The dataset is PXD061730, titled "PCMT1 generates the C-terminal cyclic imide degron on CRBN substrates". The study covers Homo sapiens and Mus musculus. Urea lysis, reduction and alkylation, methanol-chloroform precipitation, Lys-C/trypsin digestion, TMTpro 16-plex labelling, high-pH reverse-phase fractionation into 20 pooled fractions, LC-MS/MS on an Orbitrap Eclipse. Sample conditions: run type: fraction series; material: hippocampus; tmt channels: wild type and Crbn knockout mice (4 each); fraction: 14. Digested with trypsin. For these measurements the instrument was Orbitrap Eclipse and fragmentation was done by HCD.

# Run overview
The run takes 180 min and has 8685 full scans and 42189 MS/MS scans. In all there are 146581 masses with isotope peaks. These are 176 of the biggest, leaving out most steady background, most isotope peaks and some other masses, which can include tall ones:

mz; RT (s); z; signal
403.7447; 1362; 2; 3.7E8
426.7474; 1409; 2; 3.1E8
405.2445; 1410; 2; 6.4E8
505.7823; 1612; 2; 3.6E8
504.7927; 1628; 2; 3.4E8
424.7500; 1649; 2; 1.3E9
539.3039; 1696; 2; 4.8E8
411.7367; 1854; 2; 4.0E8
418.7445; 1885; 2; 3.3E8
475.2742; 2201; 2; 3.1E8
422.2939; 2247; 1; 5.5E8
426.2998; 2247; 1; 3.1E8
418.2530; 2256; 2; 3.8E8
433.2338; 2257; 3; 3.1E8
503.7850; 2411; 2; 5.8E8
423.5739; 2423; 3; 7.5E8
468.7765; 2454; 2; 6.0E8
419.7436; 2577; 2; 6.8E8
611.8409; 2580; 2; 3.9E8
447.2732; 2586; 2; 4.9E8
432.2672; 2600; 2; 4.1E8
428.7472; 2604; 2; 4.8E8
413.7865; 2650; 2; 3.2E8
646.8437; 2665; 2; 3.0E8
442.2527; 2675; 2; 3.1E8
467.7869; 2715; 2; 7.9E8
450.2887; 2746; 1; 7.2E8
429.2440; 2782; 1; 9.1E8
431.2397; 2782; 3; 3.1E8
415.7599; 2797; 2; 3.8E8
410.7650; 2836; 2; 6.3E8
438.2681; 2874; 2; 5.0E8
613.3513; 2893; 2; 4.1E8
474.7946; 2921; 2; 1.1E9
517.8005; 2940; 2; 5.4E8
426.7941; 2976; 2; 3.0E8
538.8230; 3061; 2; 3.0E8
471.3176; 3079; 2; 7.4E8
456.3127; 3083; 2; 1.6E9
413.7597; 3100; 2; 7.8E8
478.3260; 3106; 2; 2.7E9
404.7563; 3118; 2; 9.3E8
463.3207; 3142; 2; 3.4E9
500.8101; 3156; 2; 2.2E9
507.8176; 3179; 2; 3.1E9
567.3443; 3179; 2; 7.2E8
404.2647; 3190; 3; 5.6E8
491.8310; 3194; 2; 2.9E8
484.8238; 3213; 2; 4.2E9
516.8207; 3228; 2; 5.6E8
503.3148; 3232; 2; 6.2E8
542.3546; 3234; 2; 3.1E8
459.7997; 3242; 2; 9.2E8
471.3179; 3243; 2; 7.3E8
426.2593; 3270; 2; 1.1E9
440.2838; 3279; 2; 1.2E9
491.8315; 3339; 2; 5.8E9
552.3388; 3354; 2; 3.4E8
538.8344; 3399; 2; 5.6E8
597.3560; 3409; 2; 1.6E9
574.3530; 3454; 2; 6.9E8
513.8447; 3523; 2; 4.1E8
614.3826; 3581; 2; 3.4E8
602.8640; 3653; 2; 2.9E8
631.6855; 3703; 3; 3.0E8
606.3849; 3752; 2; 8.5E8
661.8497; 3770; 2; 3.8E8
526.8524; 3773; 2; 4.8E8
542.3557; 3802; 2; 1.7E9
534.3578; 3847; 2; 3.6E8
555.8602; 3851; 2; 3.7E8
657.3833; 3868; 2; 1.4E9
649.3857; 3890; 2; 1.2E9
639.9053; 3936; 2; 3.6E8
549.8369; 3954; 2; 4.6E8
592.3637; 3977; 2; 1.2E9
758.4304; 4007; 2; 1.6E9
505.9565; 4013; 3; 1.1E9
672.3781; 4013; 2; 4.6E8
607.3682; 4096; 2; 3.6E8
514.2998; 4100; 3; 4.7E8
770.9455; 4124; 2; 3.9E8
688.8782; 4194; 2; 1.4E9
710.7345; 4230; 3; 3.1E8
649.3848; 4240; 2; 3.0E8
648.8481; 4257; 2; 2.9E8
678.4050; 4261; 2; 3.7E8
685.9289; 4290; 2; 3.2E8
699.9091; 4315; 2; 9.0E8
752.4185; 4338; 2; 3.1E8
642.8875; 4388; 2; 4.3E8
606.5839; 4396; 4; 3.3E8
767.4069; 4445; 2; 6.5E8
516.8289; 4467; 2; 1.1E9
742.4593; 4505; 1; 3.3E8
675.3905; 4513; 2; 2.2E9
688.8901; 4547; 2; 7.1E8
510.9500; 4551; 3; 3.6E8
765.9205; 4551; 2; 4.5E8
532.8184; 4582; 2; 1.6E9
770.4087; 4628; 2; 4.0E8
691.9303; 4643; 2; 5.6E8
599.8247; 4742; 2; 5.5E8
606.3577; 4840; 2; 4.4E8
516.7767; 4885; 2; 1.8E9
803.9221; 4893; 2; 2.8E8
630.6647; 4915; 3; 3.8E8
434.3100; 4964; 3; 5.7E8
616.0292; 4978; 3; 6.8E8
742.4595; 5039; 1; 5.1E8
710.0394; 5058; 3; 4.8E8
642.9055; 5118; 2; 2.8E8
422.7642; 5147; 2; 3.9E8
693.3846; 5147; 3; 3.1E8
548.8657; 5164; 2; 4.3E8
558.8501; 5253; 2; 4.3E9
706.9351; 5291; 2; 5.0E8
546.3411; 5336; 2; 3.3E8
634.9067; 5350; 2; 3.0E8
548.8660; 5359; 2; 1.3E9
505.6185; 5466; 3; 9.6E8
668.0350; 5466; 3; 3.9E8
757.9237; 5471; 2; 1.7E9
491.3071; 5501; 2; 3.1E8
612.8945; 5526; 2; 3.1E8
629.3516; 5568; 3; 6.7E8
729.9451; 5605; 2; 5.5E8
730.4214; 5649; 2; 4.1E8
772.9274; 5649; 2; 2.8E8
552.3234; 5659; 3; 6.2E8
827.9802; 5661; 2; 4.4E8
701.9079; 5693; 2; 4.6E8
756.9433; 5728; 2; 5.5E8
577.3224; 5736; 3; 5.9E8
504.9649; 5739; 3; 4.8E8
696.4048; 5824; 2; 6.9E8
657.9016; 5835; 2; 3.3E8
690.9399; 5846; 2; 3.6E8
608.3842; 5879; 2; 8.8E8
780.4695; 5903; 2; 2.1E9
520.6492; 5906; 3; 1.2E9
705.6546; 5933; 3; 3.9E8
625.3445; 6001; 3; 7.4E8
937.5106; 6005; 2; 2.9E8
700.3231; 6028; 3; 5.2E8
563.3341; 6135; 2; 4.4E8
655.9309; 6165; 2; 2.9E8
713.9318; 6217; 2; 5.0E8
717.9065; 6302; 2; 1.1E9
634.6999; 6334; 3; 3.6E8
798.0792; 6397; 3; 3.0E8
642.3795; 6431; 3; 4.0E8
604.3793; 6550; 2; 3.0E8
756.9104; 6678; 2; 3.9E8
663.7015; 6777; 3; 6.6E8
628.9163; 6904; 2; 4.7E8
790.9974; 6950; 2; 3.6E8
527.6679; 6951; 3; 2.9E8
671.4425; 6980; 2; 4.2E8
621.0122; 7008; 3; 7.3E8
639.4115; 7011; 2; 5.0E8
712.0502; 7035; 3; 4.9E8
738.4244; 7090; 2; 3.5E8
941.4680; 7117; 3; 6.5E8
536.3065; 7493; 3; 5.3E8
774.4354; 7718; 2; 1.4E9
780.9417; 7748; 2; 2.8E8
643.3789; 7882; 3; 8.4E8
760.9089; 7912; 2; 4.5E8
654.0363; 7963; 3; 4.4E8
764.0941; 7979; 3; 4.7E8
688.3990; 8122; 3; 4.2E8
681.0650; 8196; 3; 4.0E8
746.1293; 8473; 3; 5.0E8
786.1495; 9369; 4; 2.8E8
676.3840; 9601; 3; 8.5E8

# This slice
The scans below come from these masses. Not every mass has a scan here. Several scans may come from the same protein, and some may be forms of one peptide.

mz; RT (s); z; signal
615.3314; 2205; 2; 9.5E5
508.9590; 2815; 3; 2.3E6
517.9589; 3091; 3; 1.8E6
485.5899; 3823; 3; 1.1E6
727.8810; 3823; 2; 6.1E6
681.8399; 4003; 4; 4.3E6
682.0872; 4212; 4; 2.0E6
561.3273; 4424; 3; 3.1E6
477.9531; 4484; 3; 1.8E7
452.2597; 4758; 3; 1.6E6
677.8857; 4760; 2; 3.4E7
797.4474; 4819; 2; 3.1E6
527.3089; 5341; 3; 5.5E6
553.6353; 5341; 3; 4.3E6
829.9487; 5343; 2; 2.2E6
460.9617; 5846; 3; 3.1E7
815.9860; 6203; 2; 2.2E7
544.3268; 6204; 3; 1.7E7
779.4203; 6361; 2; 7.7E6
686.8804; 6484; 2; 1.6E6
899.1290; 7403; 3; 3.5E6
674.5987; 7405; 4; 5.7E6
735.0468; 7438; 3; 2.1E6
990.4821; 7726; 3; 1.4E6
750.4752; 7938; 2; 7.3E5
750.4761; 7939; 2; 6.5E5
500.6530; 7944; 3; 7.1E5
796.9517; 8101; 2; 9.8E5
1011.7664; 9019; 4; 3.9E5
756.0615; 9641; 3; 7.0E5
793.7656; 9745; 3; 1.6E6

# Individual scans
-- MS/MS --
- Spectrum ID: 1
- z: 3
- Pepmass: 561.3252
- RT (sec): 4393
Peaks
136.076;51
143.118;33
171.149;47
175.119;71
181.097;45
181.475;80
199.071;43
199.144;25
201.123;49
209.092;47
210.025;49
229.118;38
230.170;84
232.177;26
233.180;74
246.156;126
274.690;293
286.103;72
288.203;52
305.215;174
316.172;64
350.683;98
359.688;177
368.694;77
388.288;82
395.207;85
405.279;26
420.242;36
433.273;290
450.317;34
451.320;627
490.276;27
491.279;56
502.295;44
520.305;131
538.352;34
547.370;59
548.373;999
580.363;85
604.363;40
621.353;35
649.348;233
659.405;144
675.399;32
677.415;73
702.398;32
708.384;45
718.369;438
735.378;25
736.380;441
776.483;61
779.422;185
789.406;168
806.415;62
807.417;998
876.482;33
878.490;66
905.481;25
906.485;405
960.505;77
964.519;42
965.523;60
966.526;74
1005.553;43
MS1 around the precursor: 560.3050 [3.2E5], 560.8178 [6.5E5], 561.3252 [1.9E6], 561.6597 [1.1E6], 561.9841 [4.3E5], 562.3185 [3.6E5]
Matched peaks:
y1 451.320
y2 548.373
y2^2 274.690
y3 677.415
y4 776.483
b1 433.273
b2 520.305
b3 649.348
b4 736.380
b5 807.417
b6 906.485
b7 1005.553
y3-H2O 659.405
b2-H2O 502.295
b4-H2O 718.369
b5-H2O 789.406
a1 405.279
a3 621.353
a4 708.384
a5 779.422
a6 878.490
int VV-CO 171.149
int VV 199.144
int VE-CO 201.123
int VE 229.118
intact tag 305.215
Leading candidate: [TMTpro]-QSESAVVEPK[TMTpro] (0.99)
Source protein: Nipped-B-like protein (Nipbl, Q6KCD5)

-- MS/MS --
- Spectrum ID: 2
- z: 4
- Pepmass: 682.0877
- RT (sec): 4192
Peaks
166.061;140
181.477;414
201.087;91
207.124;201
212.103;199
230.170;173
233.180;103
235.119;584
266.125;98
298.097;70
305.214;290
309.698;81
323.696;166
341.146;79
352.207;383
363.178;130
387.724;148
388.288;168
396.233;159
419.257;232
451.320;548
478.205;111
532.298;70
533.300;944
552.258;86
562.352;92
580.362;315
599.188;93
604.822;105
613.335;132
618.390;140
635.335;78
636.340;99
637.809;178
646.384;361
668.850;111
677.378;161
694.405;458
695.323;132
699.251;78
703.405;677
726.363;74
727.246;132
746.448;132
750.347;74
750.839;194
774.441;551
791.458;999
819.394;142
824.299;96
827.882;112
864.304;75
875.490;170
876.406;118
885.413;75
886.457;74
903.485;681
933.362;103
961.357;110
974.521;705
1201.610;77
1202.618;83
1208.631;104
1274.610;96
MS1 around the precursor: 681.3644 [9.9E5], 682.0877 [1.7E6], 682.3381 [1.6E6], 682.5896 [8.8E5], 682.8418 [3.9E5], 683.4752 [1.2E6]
Matched peaks:
y1 451.320
y2 580.362
y3 694.405
y4 791.458
y4^2 396.233
y8 1274.610
y8^2 637.809
y9^2 695.323
y11^2 827.882
y11^3 552.258
y12^2 876.406
b1 419.257
b2 533.300
b3 646.384
b4 703.405
b5 774.441
b6 903.485
b7 974.521
b9 1208.631
b9^2 604.822
b10^2 668.850
b11^2 726.363
b13^2 819.394
y2-H2O 562.352
y3-NH3 677.378
y4-NH3^2 387.724
y10-H2O^2 750.347
y10-NH3^2 750.839
b6-NH3 886.457
a3 618.390
a5 746.448
a6 875.490
int AE 201.087
int PH-CO 207.124
int PN 212.103
int PH 235.119
int HQ 266.125
int C[Carbamidomethyl]H 298.097
int PNE 341.146
int PHQ 363.178
int PHQN[Deamidated] 478.205
intact tag 305.214
Leading candidate: [TMTpro]-NNLGAEAPHQN[Deamidated]GEC[Carbamidomethyl]HPNEK[TMTpro] (0.99)
Source protein: Heat shock protein 105 kDa (Hsph1, Q61699)

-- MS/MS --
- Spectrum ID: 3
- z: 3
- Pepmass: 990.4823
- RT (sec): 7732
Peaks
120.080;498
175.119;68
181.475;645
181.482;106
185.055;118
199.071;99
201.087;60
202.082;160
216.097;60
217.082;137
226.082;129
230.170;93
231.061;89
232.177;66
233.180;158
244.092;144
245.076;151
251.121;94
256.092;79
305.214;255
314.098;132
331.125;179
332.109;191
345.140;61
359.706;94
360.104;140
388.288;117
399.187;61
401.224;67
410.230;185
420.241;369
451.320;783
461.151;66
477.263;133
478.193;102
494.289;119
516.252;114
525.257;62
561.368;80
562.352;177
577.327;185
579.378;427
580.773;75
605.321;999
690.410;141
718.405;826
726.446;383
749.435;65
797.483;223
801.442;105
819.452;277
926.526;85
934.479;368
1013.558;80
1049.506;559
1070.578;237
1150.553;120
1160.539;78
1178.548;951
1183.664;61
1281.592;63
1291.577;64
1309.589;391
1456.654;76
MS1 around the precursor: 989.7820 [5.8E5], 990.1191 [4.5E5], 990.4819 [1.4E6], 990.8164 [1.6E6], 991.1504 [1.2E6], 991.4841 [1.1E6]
Matched peaks:
y1 451.320
y2 579.378
y3 726.446
y4 797.483
y5 926.526
y6 1013.558
y7 1070.578
y8 1183.664
b1 420.241
b2 477.263
b3 605.321
b4 718.405
b5 819.452
b6 934.479
b7 1049.506
b8 1178.548
b9 1309.589
b10 1456.654
y2-H2O 561.368
y2-NH3 562.352
b5-H2O 801.442
b8-H2O 1160.539
b9-H2O 1291.577
a3 577.327
a4 690.410
a8 1150.553
a9 1281.592
int TD-H2O 199.071
int EA 201.087
int SN 202.082
int NE-CO 216.097
int TD 217.082
int NE-H2O 226.082
int DD 231.061
int NE 244.092
int DE 245.076
int TDD-H2O 314.098
int SNE 331.125
int TDD 332.109
int GSEA 345.140
int DDE 360.104
int TDDE 461.151
int FSNE 478.193
Imm-F 120.080
intact tag 305.214
Leading candidate: [TMTpro]-DGQLTDDEMFSNEIGSEAFQK[TMTpro] (0.99)
Source protein: GTPase-activating Rap/Ran-GAP domain-like protein 3 (Garnl3, Q3V0G7)

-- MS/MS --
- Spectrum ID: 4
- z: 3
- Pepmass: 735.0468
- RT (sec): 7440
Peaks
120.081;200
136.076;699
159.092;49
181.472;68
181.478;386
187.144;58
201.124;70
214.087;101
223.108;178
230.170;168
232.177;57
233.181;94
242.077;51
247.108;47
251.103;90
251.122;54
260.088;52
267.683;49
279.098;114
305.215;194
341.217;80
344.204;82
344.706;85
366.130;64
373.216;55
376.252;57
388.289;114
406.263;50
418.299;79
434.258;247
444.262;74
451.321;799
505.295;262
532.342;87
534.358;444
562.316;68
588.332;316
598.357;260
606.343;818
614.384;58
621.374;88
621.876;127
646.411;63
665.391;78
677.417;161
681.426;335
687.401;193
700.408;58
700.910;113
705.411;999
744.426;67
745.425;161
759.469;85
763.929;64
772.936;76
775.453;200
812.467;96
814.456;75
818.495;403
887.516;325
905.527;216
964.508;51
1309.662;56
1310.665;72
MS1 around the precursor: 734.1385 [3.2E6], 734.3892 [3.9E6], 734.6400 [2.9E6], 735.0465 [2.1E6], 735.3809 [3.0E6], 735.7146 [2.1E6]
Matched peaks:
y1 451.321
y2 598.357
y3 745.425
y3^2 373.216
b1 434.258
b2 505.295
b3 606.343
b4 705.411
b5 818.495
b6 905.527
y2-CH4SO 534.358
y3-CH4SO 681.426
y3-CH4SO^2 341.217
y4-CH4SO 812.467
b3-H2O 588.332
b4-H2O 687.401
b6-H2O 887.516
b10-H2O 1309.662
a1 406.263
a4 677.417
int TV 201.124
int SY-CO 223.108
int DGS-H2O 242.077
int SY 251.103
int DGS 260.088
int YD 279.098
int SYD 366.130
Imm-F 120.081
Imm-Y 136.076
intact tag 305.215
b10-H2O isotope 1310.665
Leading candidate: [TMTpro]-EATVLSYDGSMFM[Oxidation]K[TMTpro] (0.99)
Source protein: Neurexin-1 (Nrxn1, Q9CS84)

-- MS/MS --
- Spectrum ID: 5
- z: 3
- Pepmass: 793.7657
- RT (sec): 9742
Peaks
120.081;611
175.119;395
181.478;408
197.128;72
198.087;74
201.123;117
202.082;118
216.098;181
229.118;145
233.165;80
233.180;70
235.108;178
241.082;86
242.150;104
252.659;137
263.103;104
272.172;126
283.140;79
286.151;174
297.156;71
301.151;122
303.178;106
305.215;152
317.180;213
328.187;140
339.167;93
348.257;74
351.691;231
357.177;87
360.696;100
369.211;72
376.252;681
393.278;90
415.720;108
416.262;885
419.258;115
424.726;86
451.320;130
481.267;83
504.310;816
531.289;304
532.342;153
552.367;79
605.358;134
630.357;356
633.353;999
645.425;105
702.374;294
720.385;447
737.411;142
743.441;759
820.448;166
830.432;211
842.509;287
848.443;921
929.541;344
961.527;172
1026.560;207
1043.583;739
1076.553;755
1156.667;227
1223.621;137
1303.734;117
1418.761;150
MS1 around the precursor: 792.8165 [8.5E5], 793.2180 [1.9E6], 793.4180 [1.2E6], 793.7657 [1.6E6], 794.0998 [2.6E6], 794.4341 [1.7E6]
Matched peaks:
y1 175.119
y2 303.178
y3 416.262
y4 531.289
y5 630.357
y6 743.441
y7 842.509
y8 929.541
y9 1043.583
y10 1156.667
y11 1303.734
y12 1418.761
b1 376.252
b2 504.310
b3 633.353
b4 720.385
b5 848.443
b6 961.527
b7 1076.553
b8 1223.621
y2-NH3 286.151
y9-NH3 1026.560
b4-H2O 702.374
b5-H2O 830.432
a1 348.257
a3 605.358
a5 820.448
int SQ-H2O 198.087
int ID-CO 201.123
int NS 202.082
int SQ 216.098
int ID 229.118
int DF-CO 235.108
int QI 242.150
int DF 263.103
int NSV-H2O 283.140
int NSV 301.151
int IVD 328.187
int QID 357.177
Imm-F 120.081
intact tag 305.215
Leading candidate: [TMTpro]-AQESQIDFLNSVIVDLQR (0.99)
Source protein: CAP-Gly domain-containing linker protein 1 (Clip1, Q922J3)

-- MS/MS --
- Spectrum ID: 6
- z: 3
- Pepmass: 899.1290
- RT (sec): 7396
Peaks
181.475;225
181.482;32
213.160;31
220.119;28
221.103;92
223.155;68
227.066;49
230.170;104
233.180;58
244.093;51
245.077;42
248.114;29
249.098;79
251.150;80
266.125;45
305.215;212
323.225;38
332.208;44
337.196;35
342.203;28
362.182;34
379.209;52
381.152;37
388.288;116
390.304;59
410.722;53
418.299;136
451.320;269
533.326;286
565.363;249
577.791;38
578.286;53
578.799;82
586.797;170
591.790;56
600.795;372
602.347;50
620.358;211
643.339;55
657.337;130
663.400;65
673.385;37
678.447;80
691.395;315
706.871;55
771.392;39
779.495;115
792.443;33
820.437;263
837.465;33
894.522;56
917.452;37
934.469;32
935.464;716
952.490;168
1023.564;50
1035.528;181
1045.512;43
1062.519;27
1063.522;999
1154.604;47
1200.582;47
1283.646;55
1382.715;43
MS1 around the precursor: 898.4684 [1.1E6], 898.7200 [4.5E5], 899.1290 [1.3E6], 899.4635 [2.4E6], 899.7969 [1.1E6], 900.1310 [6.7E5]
Matched peaks:
y1 451.320
y2 565.363
y3 678.447
y4 779.495
y5 894.522
y6 1023.564
y7 1154.604
y8 1283.646
y9 1382.715
b1 418.299
b2 533.326
b3 620.358
b4 691.395
b5 820.437
b6 935.464
b7 1063.522
b8 1200.582
b8^2 600.795
b9^2 657.337
b10^2 706.871
b11^2 771.392
b3-H2O 602.347
b4-H2O 673.385
b6-H2O 917.452
b7-H2O 1045.512
b8-H2O^2 591.790
a1 390.304
a4 663.400
a5 792.443
a7 1035.528
int LV 213.160
int HL-CO 223.155
int ED-H2O 227.066
int DQ 244.093
int ED 245.077
int HL 251.150
int QH 266.125
int LVE 342.203
int QHL 379.209
int DQH 381.152
intact tag 305.215
Leading candidate: [TMTpro]-LDSAEDQHLVEMEDTLNK[TMTpro] (0.99)
Source protein: CAP-Gly domain-containing linker protein 1 (Clip1, Q922J3)

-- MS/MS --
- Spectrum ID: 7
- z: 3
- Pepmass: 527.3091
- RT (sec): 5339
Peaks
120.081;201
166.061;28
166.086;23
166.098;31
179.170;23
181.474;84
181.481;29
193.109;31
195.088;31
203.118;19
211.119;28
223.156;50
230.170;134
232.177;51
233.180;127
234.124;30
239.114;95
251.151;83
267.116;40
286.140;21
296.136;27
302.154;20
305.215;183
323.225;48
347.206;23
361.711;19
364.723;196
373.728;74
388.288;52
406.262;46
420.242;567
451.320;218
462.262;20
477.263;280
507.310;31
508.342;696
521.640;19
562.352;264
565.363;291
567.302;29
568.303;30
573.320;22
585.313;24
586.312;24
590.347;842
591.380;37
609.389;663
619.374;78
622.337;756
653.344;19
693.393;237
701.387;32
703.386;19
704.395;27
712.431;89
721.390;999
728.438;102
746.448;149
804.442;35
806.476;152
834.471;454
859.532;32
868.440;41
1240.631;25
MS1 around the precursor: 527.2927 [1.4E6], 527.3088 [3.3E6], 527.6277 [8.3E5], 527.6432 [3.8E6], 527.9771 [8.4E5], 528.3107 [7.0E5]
Matched peaks:
y1 451.320
y2 508.342
y3 609.389
y4 746.448
y4^2 373.728
y5 859.532
b1 420.242
b2 477.263
b3 590.347
b4 721.390
b5 834.471
y3-H2O 591.380
y4-H2O 728.438
y4-H2O^2 364.723
b3-NH3 573.320
a3 562.352
a4 693.393
a5 806.476
int HT-CO 211.119
int LH-CO 223.156
int HT 239.114
int LH 251.151
int HTG 296.136
int GLM 302.154
intact tag 305.215
Leading candidate: [TMTpro]-N[Deamidated]GLMLHTGK[TMTpro] (0.99)
Source protein: Neurexin-1 (Nrxn1, Q9CS84) (or a close relative)

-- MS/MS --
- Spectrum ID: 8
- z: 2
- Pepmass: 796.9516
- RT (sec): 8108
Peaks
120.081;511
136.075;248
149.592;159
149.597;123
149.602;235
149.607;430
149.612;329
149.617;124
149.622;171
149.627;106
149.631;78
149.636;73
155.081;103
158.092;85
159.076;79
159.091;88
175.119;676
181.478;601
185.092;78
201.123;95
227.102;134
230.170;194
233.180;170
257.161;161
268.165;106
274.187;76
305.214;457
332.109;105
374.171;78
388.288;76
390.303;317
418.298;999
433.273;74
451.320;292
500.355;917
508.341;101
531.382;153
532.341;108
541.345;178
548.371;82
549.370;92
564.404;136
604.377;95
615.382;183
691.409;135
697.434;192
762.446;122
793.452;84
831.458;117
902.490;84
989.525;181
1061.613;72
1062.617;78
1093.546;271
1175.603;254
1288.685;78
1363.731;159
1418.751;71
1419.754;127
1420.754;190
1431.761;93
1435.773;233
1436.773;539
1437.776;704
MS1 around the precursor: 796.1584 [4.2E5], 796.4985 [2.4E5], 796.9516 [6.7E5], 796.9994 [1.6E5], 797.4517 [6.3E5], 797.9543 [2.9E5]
Matched peaks:
y1 175.119
y2 274.187
y4 500.355
y5 615.382
y7 831.458
y8 902.490
y9 989.525
y10 1175.603
b1 418.298
b2 604.377
b3 691.409
b4 762.446
b7 1093.546
y1-NH3 158.092
y2-NH3 257.161
a1 390.303
int SED 332.109
Imm-W 159.091
intact tag 305.214
Leading candidate: [TMTpro]-LWSASEDLLVR (0.99)
Source protein: Ras GTPase-activating-like protein IQGAP2 (Iqgap2, Q3UQ44)

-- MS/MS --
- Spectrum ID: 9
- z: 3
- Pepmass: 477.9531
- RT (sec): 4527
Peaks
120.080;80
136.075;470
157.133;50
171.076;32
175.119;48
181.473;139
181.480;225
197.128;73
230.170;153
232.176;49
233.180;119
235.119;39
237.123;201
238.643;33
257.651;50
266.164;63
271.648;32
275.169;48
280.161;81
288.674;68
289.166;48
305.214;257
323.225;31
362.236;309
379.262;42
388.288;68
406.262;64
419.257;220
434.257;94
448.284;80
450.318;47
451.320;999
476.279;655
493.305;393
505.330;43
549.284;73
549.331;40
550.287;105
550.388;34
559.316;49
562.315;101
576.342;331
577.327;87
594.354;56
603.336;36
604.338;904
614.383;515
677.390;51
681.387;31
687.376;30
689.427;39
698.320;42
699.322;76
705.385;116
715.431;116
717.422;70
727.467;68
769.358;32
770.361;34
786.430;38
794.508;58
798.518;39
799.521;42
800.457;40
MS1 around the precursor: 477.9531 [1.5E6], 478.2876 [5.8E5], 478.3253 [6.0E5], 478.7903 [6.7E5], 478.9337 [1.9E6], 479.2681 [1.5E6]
Matched peaks:
y1 451.320
y2 614.383
y3 715.431
b1 362.236
b2 419.257
b3 476.279
b4 604.338
b5 717.422
b6-H2O 800.457
a3 448.284
a4 576.342
a5 689.427
Imm-Y 136.075
intact tag 305.214
Leading candidate: [TMTpro]-GGGQITYK[TMTpro] (0.75); alternatively [TMTpro]-GNTQIYK[TMTpro] (0.20)
Another sequence also explains some of the peaks.
Source protein: Neurexin-1 (Nrxn1, Q9CS84), if the peptide is right

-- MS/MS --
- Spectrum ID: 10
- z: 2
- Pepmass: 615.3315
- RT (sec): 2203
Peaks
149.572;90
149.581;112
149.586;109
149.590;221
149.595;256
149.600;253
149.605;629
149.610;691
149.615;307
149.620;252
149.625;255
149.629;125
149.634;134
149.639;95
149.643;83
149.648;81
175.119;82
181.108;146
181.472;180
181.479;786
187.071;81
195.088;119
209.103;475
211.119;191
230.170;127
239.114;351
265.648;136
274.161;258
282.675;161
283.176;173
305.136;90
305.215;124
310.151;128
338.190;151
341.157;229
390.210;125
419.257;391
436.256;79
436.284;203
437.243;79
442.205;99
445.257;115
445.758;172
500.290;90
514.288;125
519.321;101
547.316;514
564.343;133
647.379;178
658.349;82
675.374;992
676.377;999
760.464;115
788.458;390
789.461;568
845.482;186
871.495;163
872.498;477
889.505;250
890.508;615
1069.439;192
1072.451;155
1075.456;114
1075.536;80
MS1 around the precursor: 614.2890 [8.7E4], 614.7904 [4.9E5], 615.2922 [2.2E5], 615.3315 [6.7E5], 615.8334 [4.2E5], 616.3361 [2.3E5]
Matched peaks:
y3 341.157
y4 442.205
b1 419.257
b2 547.316
b3 675.374
b4 788.458
b5 889.505
y2-NH3 187.071
b3-NH3 658.349
b5-H2O 871.495
a2 519.321
a3 647.379
a4 760.464
int THA 310.151
intact tag 305.215
Leading candidate: [TMTpro]-NQQITHAN (0.98)
Source protein: Heat shock protein 105 kDa (Hsph1, Q61699)

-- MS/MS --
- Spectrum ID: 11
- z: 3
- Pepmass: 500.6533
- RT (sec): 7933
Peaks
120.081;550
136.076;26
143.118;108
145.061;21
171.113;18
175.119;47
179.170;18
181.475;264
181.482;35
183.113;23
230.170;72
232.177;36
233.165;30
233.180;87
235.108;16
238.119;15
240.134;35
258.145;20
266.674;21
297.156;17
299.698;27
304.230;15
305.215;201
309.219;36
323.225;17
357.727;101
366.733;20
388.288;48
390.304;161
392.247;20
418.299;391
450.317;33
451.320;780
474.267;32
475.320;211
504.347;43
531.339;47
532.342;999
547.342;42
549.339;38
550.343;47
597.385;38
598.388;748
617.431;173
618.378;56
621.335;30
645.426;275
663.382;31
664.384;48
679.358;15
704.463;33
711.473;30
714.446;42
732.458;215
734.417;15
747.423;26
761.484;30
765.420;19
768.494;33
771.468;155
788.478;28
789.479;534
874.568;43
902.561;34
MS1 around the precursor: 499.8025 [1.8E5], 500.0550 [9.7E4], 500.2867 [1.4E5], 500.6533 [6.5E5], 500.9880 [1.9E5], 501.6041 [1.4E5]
Matched peaks:
y1 451.320
y2 598.388
y2^2 299.698
y3 711.473
y4 768.494
b1 418.299
b2 475.320
b3 532.342
b4 645.426
b5 732.458
b6 789.479
b7 902.561
b5-H2O 714.446
b6-H2O 771.468
a1 390.304
a3 504.347
a4 617.431
a5 704.463
a6 761.484
a7 874.568
int GI-CO 143.118
int SG 145.061
int GI 171.113
int GIS-H2O 240.134
int GIS 258.145
Imm-F 120.081
intact tag 305.215
Leading candidate: [TMTpro]-IGGISGIFK[TMTpro] (0.99)
Source protein: Lariat debranching enzyme (Dbr1, Q923B1)

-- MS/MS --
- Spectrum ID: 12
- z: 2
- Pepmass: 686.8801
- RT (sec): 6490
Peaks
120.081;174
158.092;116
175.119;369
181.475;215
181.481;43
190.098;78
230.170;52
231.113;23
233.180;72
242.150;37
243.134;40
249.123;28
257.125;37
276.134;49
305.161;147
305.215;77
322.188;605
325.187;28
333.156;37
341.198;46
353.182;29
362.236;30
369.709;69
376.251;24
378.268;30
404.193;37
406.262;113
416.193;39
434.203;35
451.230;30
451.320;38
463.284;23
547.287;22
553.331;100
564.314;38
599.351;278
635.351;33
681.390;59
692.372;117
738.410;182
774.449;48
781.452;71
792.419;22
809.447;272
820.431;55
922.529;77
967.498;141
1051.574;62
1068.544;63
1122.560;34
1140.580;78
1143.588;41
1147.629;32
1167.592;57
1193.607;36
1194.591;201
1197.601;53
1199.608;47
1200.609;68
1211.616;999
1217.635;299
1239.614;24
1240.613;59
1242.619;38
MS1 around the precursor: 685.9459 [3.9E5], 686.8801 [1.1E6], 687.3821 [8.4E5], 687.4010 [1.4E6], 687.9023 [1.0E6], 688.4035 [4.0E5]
Matched peaks:
y1 175.119
y2 322.188
y3 451.230
y4 564.314
y5 635.351
y6 692.372
y7 820.431
y8 967.498
b1 406.262
b2 553.331
b3 681.390
b4 738.410
b5 809.447
b6 922.529
b7 1051.574
y1-NH3 158.092
y2-NH3 305.161
y3-NH3 434.203
y4-NH3 547.287
b5-NH3 792.419
a1 378.268
a5 781.452
int GAL 242.150
int LE 243.134
int QGA 257.125
int FQ 276.134
int FQG 333.156
int FQGA 404.193
Imm-F 120.081
intact tag 305.215
Leading candidate: [TMTpro]-TFQGALEFR (0.99)
Source protein: ATP-binding cassette sub-family B member 10, mitochondrial (Abcb10, Q9JI39)

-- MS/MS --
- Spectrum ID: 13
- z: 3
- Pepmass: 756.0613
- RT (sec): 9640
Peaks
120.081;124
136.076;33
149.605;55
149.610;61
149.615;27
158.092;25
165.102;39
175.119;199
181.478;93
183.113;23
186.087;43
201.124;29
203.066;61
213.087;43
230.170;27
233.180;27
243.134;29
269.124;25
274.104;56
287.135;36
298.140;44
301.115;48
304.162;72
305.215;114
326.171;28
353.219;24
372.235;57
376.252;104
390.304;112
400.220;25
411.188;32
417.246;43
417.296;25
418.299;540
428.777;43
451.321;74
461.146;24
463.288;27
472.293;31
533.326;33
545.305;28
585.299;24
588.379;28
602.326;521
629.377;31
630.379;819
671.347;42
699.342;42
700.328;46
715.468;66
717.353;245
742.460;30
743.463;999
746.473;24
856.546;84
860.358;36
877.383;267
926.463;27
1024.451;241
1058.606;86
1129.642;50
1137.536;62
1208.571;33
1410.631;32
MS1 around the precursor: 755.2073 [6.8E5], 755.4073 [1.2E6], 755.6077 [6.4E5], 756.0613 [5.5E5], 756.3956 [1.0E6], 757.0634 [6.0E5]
Matched peaks:
y1 175.119
y2 304.162
y3 417.246
y4 545.305
y5 602.326
y6 717.353
y7 877.383
y8 1024.451
y9 1137.536
y10 1208.571
y12 1410.631
b1 418.299
b3 630.379
b4 743.463
b5 856.546
b7 1058.606
b8 1129.642
y1-NH3 158.092
y2-NH3 287.135
y3-NH3 400.220
y5-NH3 585.299
y6-H2O 699.342
y6-NH3 700.328
y7-NH3 860.358
a1 390.304
a4 715.468
int IS-H2O 183.113
int GQ 186.087
int IS 201.124
int SD 203.066
int PD 213.087
int IE 243.134
int SDA 274.104
int N[Deamidated]GQ 301.115
int PDL 326.171
int C[Carbamidomethyl]N[Deamidated]GQ 461.146
Imm-F 120.081
intact tag 305.215
Leading candidate: [TMTpro]-LPDLISDALFC[Carbamidomethyl]N[Deamidated]GQIER (0.99)
Source protein: Neurexin-1 (Nrxn1, Q9CS84)

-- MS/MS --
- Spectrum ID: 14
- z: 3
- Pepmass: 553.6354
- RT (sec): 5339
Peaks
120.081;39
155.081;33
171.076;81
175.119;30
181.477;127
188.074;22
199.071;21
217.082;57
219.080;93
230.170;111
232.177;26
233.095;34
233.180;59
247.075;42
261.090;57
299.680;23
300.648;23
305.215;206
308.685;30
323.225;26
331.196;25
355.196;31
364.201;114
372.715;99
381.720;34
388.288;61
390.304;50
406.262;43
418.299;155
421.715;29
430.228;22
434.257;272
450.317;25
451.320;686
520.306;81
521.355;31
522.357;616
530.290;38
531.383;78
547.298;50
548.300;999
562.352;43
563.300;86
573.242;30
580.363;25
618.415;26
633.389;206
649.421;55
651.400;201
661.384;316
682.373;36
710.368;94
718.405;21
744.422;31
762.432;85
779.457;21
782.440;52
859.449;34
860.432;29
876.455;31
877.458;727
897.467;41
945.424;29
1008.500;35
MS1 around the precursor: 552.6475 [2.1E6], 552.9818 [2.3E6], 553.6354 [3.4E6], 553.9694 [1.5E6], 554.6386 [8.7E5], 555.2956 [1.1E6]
Matched peaks:
y1 451.320
y2 522.357
y3 651.400
y4 782.440
y5 897.467
b1 434.257
b2 548.300
b3 661.384
b4 762.432
b5 877.458
b6 1008.500
y7-H2O^2 547.298
b2-H2O 530.290
b4-H2O 744.422
b5-H2O 859.449
b5-NH3 860.432
a1 406.262
a2 520.306
a3 633.389
int TD-H2O 199.071
int TD 217.082
int DM-CO 219.080
int ME-CO 233.095
int DM 247.075
int ME 261.090
intact tag 305.215
Leading candidate: [TMTpro]-ENLTDMEAK[TMTpro] (0.99)
Source protein: CAP-Gly domain-containing linker protein 1 (Clip1, Q922J3)

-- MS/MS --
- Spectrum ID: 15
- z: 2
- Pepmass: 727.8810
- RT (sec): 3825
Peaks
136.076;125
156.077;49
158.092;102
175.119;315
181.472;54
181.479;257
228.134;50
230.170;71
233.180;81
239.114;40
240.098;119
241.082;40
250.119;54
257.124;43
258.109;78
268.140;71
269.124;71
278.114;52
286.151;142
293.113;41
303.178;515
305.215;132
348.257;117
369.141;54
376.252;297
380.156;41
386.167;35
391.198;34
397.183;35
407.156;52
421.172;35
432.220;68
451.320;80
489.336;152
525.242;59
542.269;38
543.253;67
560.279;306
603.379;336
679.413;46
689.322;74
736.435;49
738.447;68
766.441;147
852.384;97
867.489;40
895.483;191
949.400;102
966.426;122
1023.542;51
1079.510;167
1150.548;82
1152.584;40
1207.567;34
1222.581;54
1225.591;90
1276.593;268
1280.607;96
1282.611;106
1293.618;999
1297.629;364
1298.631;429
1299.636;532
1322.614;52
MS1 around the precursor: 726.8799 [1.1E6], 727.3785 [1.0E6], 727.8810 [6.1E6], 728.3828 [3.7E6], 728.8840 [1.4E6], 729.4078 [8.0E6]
Matched peaks:
y1 175.119
y2 303.178
y3 432.220
y4 560.279
y5 689.322
y6 852.384
y7 966.426
y8 1079.510
b1 376.252
b2 489.336
b3 603.379
b4 766.441
b5 895.483
b6 1023.542
b7 1152.584
y1-NH3 158.092
y2-NH3 286.151
y4-H2O 542.269
y4-NH3 543.253
y7-NH3 949.400
a1 348.257
a4 738.447
a5 867.489
int LN 228.134
int EQ-H2O 240.098
int NY-CO 250.119
int EQ 258.109
int NY 278.114
int YE 293.113
int QEQ 386.167
int LNY 391.198
int NYE 407.156
int YEQ 421.172
Imm-Y 136.076
intact tag 305.215
Leading candidate: [TMTpro]-ALNYEQEQR (0.99)
Source protein: Oxysterol-binding protein 2 (Osbp2, Q5QNQ6)

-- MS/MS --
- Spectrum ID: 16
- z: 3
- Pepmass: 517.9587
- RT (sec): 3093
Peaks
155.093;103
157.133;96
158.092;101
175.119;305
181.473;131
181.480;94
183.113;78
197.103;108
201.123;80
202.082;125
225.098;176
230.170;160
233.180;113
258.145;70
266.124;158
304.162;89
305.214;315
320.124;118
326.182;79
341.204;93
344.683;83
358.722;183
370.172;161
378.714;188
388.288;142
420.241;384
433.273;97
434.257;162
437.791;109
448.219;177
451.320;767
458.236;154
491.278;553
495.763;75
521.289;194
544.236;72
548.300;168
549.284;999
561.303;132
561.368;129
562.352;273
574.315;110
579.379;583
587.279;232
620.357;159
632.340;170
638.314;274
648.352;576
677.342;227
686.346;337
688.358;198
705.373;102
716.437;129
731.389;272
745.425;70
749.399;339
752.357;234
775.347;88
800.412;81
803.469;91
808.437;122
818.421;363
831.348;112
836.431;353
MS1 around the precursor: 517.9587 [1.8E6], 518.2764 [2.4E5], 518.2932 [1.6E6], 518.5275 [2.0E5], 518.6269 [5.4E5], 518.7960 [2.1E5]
Matched peaks:
y1 451.320
y2 579.379
y3 716.437
y3^2 358.722
y4 803.469
b1 420.241
b2 549.284
b3 648.352
b4 749.399
b5 836.431
y2-H2O 561.368
y2-NH3 562.352
b4-H2O 731.389
b5-H2O 818.421
a2 521.289
a3 620.357
a5 808.437
int VT-H2O 183.113
int SH-CO 197.103
int VT 201.123
int SH 225.098
int HQ 266.124
intact tag 305.214
Leading candidate: [TMTpro]-DEVTSHQK[TMTpro] (0.99)
Source protein: CAP-Gly domain-containing linker protein 1 (Clip1, Q922J3)

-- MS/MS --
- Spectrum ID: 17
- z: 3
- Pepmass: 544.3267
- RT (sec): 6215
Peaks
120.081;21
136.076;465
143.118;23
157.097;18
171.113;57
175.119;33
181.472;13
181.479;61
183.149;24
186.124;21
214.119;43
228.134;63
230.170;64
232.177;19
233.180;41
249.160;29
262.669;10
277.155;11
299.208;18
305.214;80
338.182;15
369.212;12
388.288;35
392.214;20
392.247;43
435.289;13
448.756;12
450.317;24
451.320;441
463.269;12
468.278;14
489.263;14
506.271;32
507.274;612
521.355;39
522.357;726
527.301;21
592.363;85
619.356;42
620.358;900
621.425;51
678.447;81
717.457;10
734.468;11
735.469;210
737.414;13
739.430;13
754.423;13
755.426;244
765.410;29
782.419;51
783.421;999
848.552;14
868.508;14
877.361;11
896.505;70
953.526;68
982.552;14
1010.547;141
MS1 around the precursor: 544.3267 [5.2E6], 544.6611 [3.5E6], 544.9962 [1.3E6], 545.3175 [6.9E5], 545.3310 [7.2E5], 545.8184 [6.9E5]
Matched peaks:
y1 451.320
y2 522.357
y3 621.425
y4 678.447
y5 735.469
y6 848.552
b1 392.247
b2 507.274
b3 620.358
b4 783.421
b5 896.505
b6 953.526
b7 1010.547
b2-H2O 489.263
b4-H2O 765.410
a3 592.363
a4 755.426
a5 868.508
a7 982.552
int IG-CO 143.118
int GV 157.097
int IG 171.113
int GGV 214.119
int IGG 228.134
int LY-CO 249.160
int LY 277.155
Imm-Y 136.076
intact tag 305.214
Leading candidate: [TMTpro]-SDLYIGGVAK[TMTpro] (0.99)
Source protein: Neurexin-1 (Nrxn1, Q9CS84)

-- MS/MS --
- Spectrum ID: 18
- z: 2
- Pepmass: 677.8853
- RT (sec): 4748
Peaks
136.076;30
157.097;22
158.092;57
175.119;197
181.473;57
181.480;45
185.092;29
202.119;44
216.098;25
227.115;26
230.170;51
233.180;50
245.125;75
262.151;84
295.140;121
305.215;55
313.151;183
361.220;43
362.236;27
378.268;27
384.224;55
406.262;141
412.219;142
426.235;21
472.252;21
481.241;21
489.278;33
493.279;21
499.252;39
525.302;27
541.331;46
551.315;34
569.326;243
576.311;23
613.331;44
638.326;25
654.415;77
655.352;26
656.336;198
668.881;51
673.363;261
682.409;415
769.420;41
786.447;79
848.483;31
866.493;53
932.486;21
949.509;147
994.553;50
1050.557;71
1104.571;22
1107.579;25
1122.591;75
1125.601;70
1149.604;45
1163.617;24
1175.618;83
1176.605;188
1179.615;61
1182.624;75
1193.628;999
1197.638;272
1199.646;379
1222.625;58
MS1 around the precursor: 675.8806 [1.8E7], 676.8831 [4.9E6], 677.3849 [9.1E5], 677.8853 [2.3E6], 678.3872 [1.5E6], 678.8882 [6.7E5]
Matched peaks:
y1 175.119
y2 262.151
y3 361.220
y4 489.278
y5 576.311
y6 673.363
y7 786.447
y8 949.509
b1 406.262
b2 569.326
b3 682.409
b5 866.493
b6 994.553
y1-NH3 158.092
y2-NH3 245.125
y4-NH3 472.252
y6-H2O 655.352
y6-NH3 656.336
y7-NH3 769.420
y8-NH3 932.486
b2-H2O 551.315
b5-H2O 848.483
b8-NH3 1163.617
a1 378.268
a2 541.331
a3 654.415
parent-H2O^2 668.881
int PS-CO 157.097
int PS 185.092
int SQ 216.098
int PSQ-H2O 295.140
int PSQ 313.151
int PSQV 412.219
int LPSQ 426.235
int PSQVS 499.252
Imm-Y 136.076
intact tag 305.215
Leading candidate: [TMTpro]-TYLPSQVSR (0.99)
Source protein: Coatomer subunit beta' (Copb2, O55029)

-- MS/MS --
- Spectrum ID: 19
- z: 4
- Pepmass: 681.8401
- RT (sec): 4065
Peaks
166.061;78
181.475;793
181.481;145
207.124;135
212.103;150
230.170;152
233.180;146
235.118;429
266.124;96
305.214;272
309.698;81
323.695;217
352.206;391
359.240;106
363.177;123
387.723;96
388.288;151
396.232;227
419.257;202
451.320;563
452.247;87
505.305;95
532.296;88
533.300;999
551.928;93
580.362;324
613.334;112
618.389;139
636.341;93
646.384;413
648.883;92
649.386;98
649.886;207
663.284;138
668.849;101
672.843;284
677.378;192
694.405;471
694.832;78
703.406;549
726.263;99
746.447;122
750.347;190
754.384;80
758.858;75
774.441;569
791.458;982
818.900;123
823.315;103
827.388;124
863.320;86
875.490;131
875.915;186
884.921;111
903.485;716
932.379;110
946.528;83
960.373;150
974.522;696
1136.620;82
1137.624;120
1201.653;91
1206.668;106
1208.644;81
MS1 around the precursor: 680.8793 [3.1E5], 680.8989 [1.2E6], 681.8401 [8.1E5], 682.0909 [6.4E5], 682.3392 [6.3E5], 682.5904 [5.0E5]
Against scan 2, this peptide measures about 0.99 Da lighter. The peaks in common include that scan's b7, b9, b10^2, y1, y2, y3, y4 and y4^2. Shifted by that mass, divided by the ion's charge: that scan's b13^2 to 818.900, y9^2 to 694.832, y11^2 to 827.388, y11^3 to 551.928, y12^2 to 875.915.
Matched peaks:
y1 451.320
y2 580.362
y3 694.405
y4 791.458
y4^2 396.232
y9^2 694.832
y10^2 758.858
y11^2 827.388
y11^3 551.928
y12^2 875.915
b1 419.257
b2 533.300
b3 646.384
b4 703.406
b5 774.441
b6 903.485
b7 974.522
b9 1208.644
b10^2 668.849
b12^2 754.384
b13^2 818.900
y3-NH3 677.378
y4-NH3^2 387.723
y10-NH3^2 750.347
a2 505.305
a3 618.389
a5 746.447
a6 875.490
a7 946.528
int PH-CO 207.124
int PN 212.103
int PH 235.118
int HQ 266.124
int PHQ 363.177
int PHQNGE 663.284
intact tag 305.214
Leading candidate: [TMTpro]-NNLGAEAPHQNGEC[Carbamidomethyl]HPNEK[TMTpro] (0.99)
Source protein: Heat shock protein 105 kDa (Hsph1, Q61699)

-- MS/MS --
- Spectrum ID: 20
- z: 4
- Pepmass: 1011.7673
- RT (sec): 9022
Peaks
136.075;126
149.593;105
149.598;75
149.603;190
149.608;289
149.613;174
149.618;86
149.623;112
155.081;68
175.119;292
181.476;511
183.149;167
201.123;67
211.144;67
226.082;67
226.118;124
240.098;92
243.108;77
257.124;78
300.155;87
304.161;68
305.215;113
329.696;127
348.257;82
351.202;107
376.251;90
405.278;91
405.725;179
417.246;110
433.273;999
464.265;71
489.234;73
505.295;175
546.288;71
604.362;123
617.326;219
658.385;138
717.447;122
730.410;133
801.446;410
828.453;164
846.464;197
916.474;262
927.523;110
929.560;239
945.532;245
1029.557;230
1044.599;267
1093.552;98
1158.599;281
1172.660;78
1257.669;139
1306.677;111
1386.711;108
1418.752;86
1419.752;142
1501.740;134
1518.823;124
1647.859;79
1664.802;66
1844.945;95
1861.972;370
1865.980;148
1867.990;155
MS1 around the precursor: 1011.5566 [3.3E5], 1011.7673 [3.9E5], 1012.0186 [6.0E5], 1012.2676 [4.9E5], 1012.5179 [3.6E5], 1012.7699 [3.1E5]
Matched peaks:
y1 175.119
y2 304.161
y3 417.246
y4 546.288
y5 617.326
y6 730.410
y7 801.446
y8 916.474
y9 1029.557
y10 1158.599
y11 1257.669
y12 1386.711
y13 1501.740
y14 1664.802
b1 433.273
b3 658.385
b5 846.464
b6 945.532
b7 1044.599
b8 1172.660
b5-H2O 828.453
b6-H2O 927.523
a1 405.278
int GP 155.081
int PI-CO 183.149
int PI 211.144
int PQ 226.118
int QN 243.108
int QQ 257.124
int LDA 300.155
int PIYD 489.234
Imm-Y 136.075
intact tag 305.215
Leading candidate: [TMTpro]-QPQTSVVQNQQQVSQQGPIYDEVELDALAEIER (0.99)
Source protein: Nipped-B-like protein (Nipbl, Q6KCD5)

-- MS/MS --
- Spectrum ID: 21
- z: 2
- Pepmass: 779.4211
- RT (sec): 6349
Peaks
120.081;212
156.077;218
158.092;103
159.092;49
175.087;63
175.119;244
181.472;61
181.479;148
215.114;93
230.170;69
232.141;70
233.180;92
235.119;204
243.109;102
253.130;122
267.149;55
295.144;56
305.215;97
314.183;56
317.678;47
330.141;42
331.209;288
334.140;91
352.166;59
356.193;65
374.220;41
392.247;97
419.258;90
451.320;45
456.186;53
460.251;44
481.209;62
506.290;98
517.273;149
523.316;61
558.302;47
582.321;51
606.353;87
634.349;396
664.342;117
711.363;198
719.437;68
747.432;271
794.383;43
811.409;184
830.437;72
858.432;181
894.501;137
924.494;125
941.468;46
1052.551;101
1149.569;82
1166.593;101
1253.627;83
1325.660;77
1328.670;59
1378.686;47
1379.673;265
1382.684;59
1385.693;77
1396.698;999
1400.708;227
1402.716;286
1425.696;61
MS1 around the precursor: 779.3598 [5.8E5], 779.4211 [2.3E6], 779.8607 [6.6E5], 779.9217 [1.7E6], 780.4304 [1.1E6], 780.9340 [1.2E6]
Matched peaks:
y1 175.119
y2 232.141
y3 331.209
y4 460.251
y5 517.273
y6 664.342
y7 811.409
y8 924.494
y9 1052.551
y10 1166.593
b1 392.247
b2 506.290
b3 634.349
b4 747.432
b5 894.501
y1-NH3 158.092
y2-NH3 215.114
y3-NH3 314.183
y7-NH3 794.383
y10-NH3 1149.569
a3 606.353
a4 719.437
int FGE 334.140
int FFG 352.166
int NQI 356.193
int FFGE 481.209
Imm-F 120.081
intact tag 305.215
Leading candidate: [TMTpro]-SNQIFFGEVGR (0.99)
Source protein: Mitoguardin 2 (Miga2, Q8BK03)

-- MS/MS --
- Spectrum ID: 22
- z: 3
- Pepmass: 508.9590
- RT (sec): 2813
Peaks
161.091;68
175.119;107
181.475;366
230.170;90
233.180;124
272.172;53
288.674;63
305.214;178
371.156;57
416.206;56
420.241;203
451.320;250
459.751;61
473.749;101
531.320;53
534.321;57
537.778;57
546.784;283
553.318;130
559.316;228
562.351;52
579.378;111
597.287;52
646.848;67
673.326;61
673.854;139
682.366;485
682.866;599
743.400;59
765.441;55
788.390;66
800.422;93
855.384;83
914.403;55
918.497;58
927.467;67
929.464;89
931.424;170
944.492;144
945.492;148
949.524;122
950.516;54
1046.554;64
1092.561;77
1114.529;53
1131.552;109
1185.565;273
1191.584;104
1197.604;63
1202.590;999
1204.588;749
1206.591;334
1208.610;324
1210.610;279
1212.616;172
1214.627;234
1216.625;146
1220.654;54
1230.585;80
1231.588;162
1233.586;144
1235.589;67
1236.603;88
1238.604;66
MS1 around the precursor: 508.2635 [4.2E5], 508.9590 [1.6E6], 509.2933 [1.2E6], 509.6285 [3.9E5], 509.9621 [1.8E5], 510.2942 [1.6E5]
Matched peaks:
y1 451.320
y2 579.378
y4 765.441
y6 949.524
y7^2 553.318
b1 420.241
b2^2 288.674
b6^2 473.749
b7^2 537.778
y2-NH3 562.351
b2-NH3 559.316
b4-NH3 743.400
b5-NH3 800.422
b6-NH3 929.464
intact tag 305.214
Leading candidate: [TMTpro]-DRPSGEQK[TMTpro] (0.99)
Source protein: Nipped-B-like protein (Nipbl, Q6KCD5)

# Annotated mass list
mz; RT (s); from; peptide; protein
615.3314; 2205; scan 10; [TMTpro]-NQQITHAN; Hsph1
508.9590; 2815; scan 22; [TMTpro]-DRPSGEQK[TMTpro]; Nipbl
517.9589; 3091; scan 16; [TMTpro]-DEVTSHQK[TMTpro]; Clip1
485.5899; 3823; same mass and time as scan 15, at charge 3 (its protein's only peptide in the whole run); [TMTpro]-ALNYEQEQR; Osbp2 (rests on one peptide)
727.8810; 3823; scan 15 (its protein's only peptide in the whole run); [TMTpro]-ALNYEQEQR; Osbp2 (rests on one peptide)
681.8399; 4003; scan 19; [TMTpro]-NNLGAEAPHQNGEC[Carbamidomethyl]HPNEK[TMTpro]; Hsph1
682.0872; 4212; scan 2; [TMTpro]-NNLGAEAPHQN[Deamidated]GEC[Carbamidomethyl]HPNEK[TMTpro]; Hsph1
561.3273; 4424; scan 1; [TMTpro]-QSESAVVEPK[TMTpro]; Nipbl
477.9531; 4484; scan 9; [TMTpro]-GGGQITYK[TMTpro] (uncertain); Nrxn1, if the peptide is right
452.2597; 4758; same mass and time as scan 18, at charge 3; [TMTpro]-TYLPSQVSR; Copb2
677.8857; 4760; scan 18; [TMTpro]-TYLPSQVSR; Copb2
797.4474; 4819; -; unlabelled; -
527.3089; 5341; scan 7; [TMTpro]-N[Deamidated]GLMLHTGK[TMTpro]; Nrxn1 (or a close relative)
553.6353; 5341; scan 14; [TMTpro]-ENLTDMEAK[TMTpro]; Clip1
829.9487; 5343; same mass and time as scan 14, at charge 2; [TMTpro]-ENLTDMEAK[TMTpro]; Clip1
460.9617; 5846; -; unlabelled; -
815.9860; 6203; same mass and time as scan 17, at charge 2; [TMTpro]-SDLYIGGVAK[TMTpro]; Nrxn1
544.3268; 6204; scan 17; [TMTpro]-SDLYIGGVAK[TMTpro]; Nrxn1
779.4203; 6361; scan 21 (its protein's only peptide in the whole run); [TMTpro]-SNQIFFGEVGR; Miga2 (rests on one peptide)
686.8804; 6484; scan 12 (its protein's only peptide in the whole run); [TMTpro]-TFQGALEFR; Abcb10 (rests on one peptide)
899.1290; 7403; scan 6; [TMTpro]-LDSAEDQHLVEMEDTLNK[TMTpro]; Clip1
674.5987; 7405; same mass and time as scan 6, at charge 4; [TMTpro]-LDSAEDQHLVEMEDTLNK[TMTpro]; Clip1
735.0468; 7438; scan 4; [TMTpro]-EATVLSYDGSMFM[Oxidation]K[TMTpro]; Nrxn1
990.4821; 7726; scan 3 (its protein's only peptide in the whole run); [TMTpro]-DGQLTDDEMFSNEIGSEAFQK[TMTpro]; Garnl3 (rests on one peptide)
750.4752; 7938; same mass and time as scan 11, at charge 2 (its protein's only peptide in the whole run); [TMTpro]-IGGISGIFK[TMTpro]; Dbr1 (rests on one peptide)
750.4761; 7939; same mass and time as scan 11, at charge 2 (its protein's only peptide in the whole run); [TMTpro]-IGGISGIFK[TMTpro]; Dbr1 (rests on one peptide)
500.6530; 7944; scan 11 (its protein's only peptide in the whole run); [TMTpro]-IGGISGIFK[TMTpro]; Dbr1 (rests on one peptide)
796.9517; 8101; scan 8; [TMTpro]-LWSASEDLLVR; Iqgap2
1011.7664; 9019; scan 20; [TMTpro]-QPQTSVVQNQQQVSQQGPIYDEVELDALAEIER; Nipbl
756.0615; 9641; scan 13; [TMTpro]-LPDLISDALFC[Carbamidomethyl]N[Deamidated]GQIER; Nrxn1
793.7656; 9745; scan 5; [TMTpro]-AQESQIDFLNSVIVDLQR; Clip1

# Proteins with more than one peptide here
- Scans 1, 20 and 22: 3 peptides of Nipped-B-like protein (Nipbl, Q6KCD5). These scans cover residues 447-479, 663-672 and 877-884 of its 2798 residues.
- Scans 2, 10 and 19: 2 peptides of Heat shock protein 105 kDa (Hsph1, Q61699). These scans cover residues 54-61 and 832-850 of its 858 residues.
- Scans 4, 7, 13 and 17: 4 peptides of Neurexin-1 (Nrxn1, Q9CS84). These scans cover residues 318-326, 722-735, 1031-1040 and 1069-1085 of its 1514 residues. 1 of the peptides could also come from a close relative. Scan 9 may belong here too.
- Scans 5, 6, 14 and 16: 4 peptides of CAP-Gly domain-containing linker protein 1 (Clip1, Q922J3). These scans cover residues 670-687, 853-861, 1144-1151 and 1271-1288 of its 1391 residues.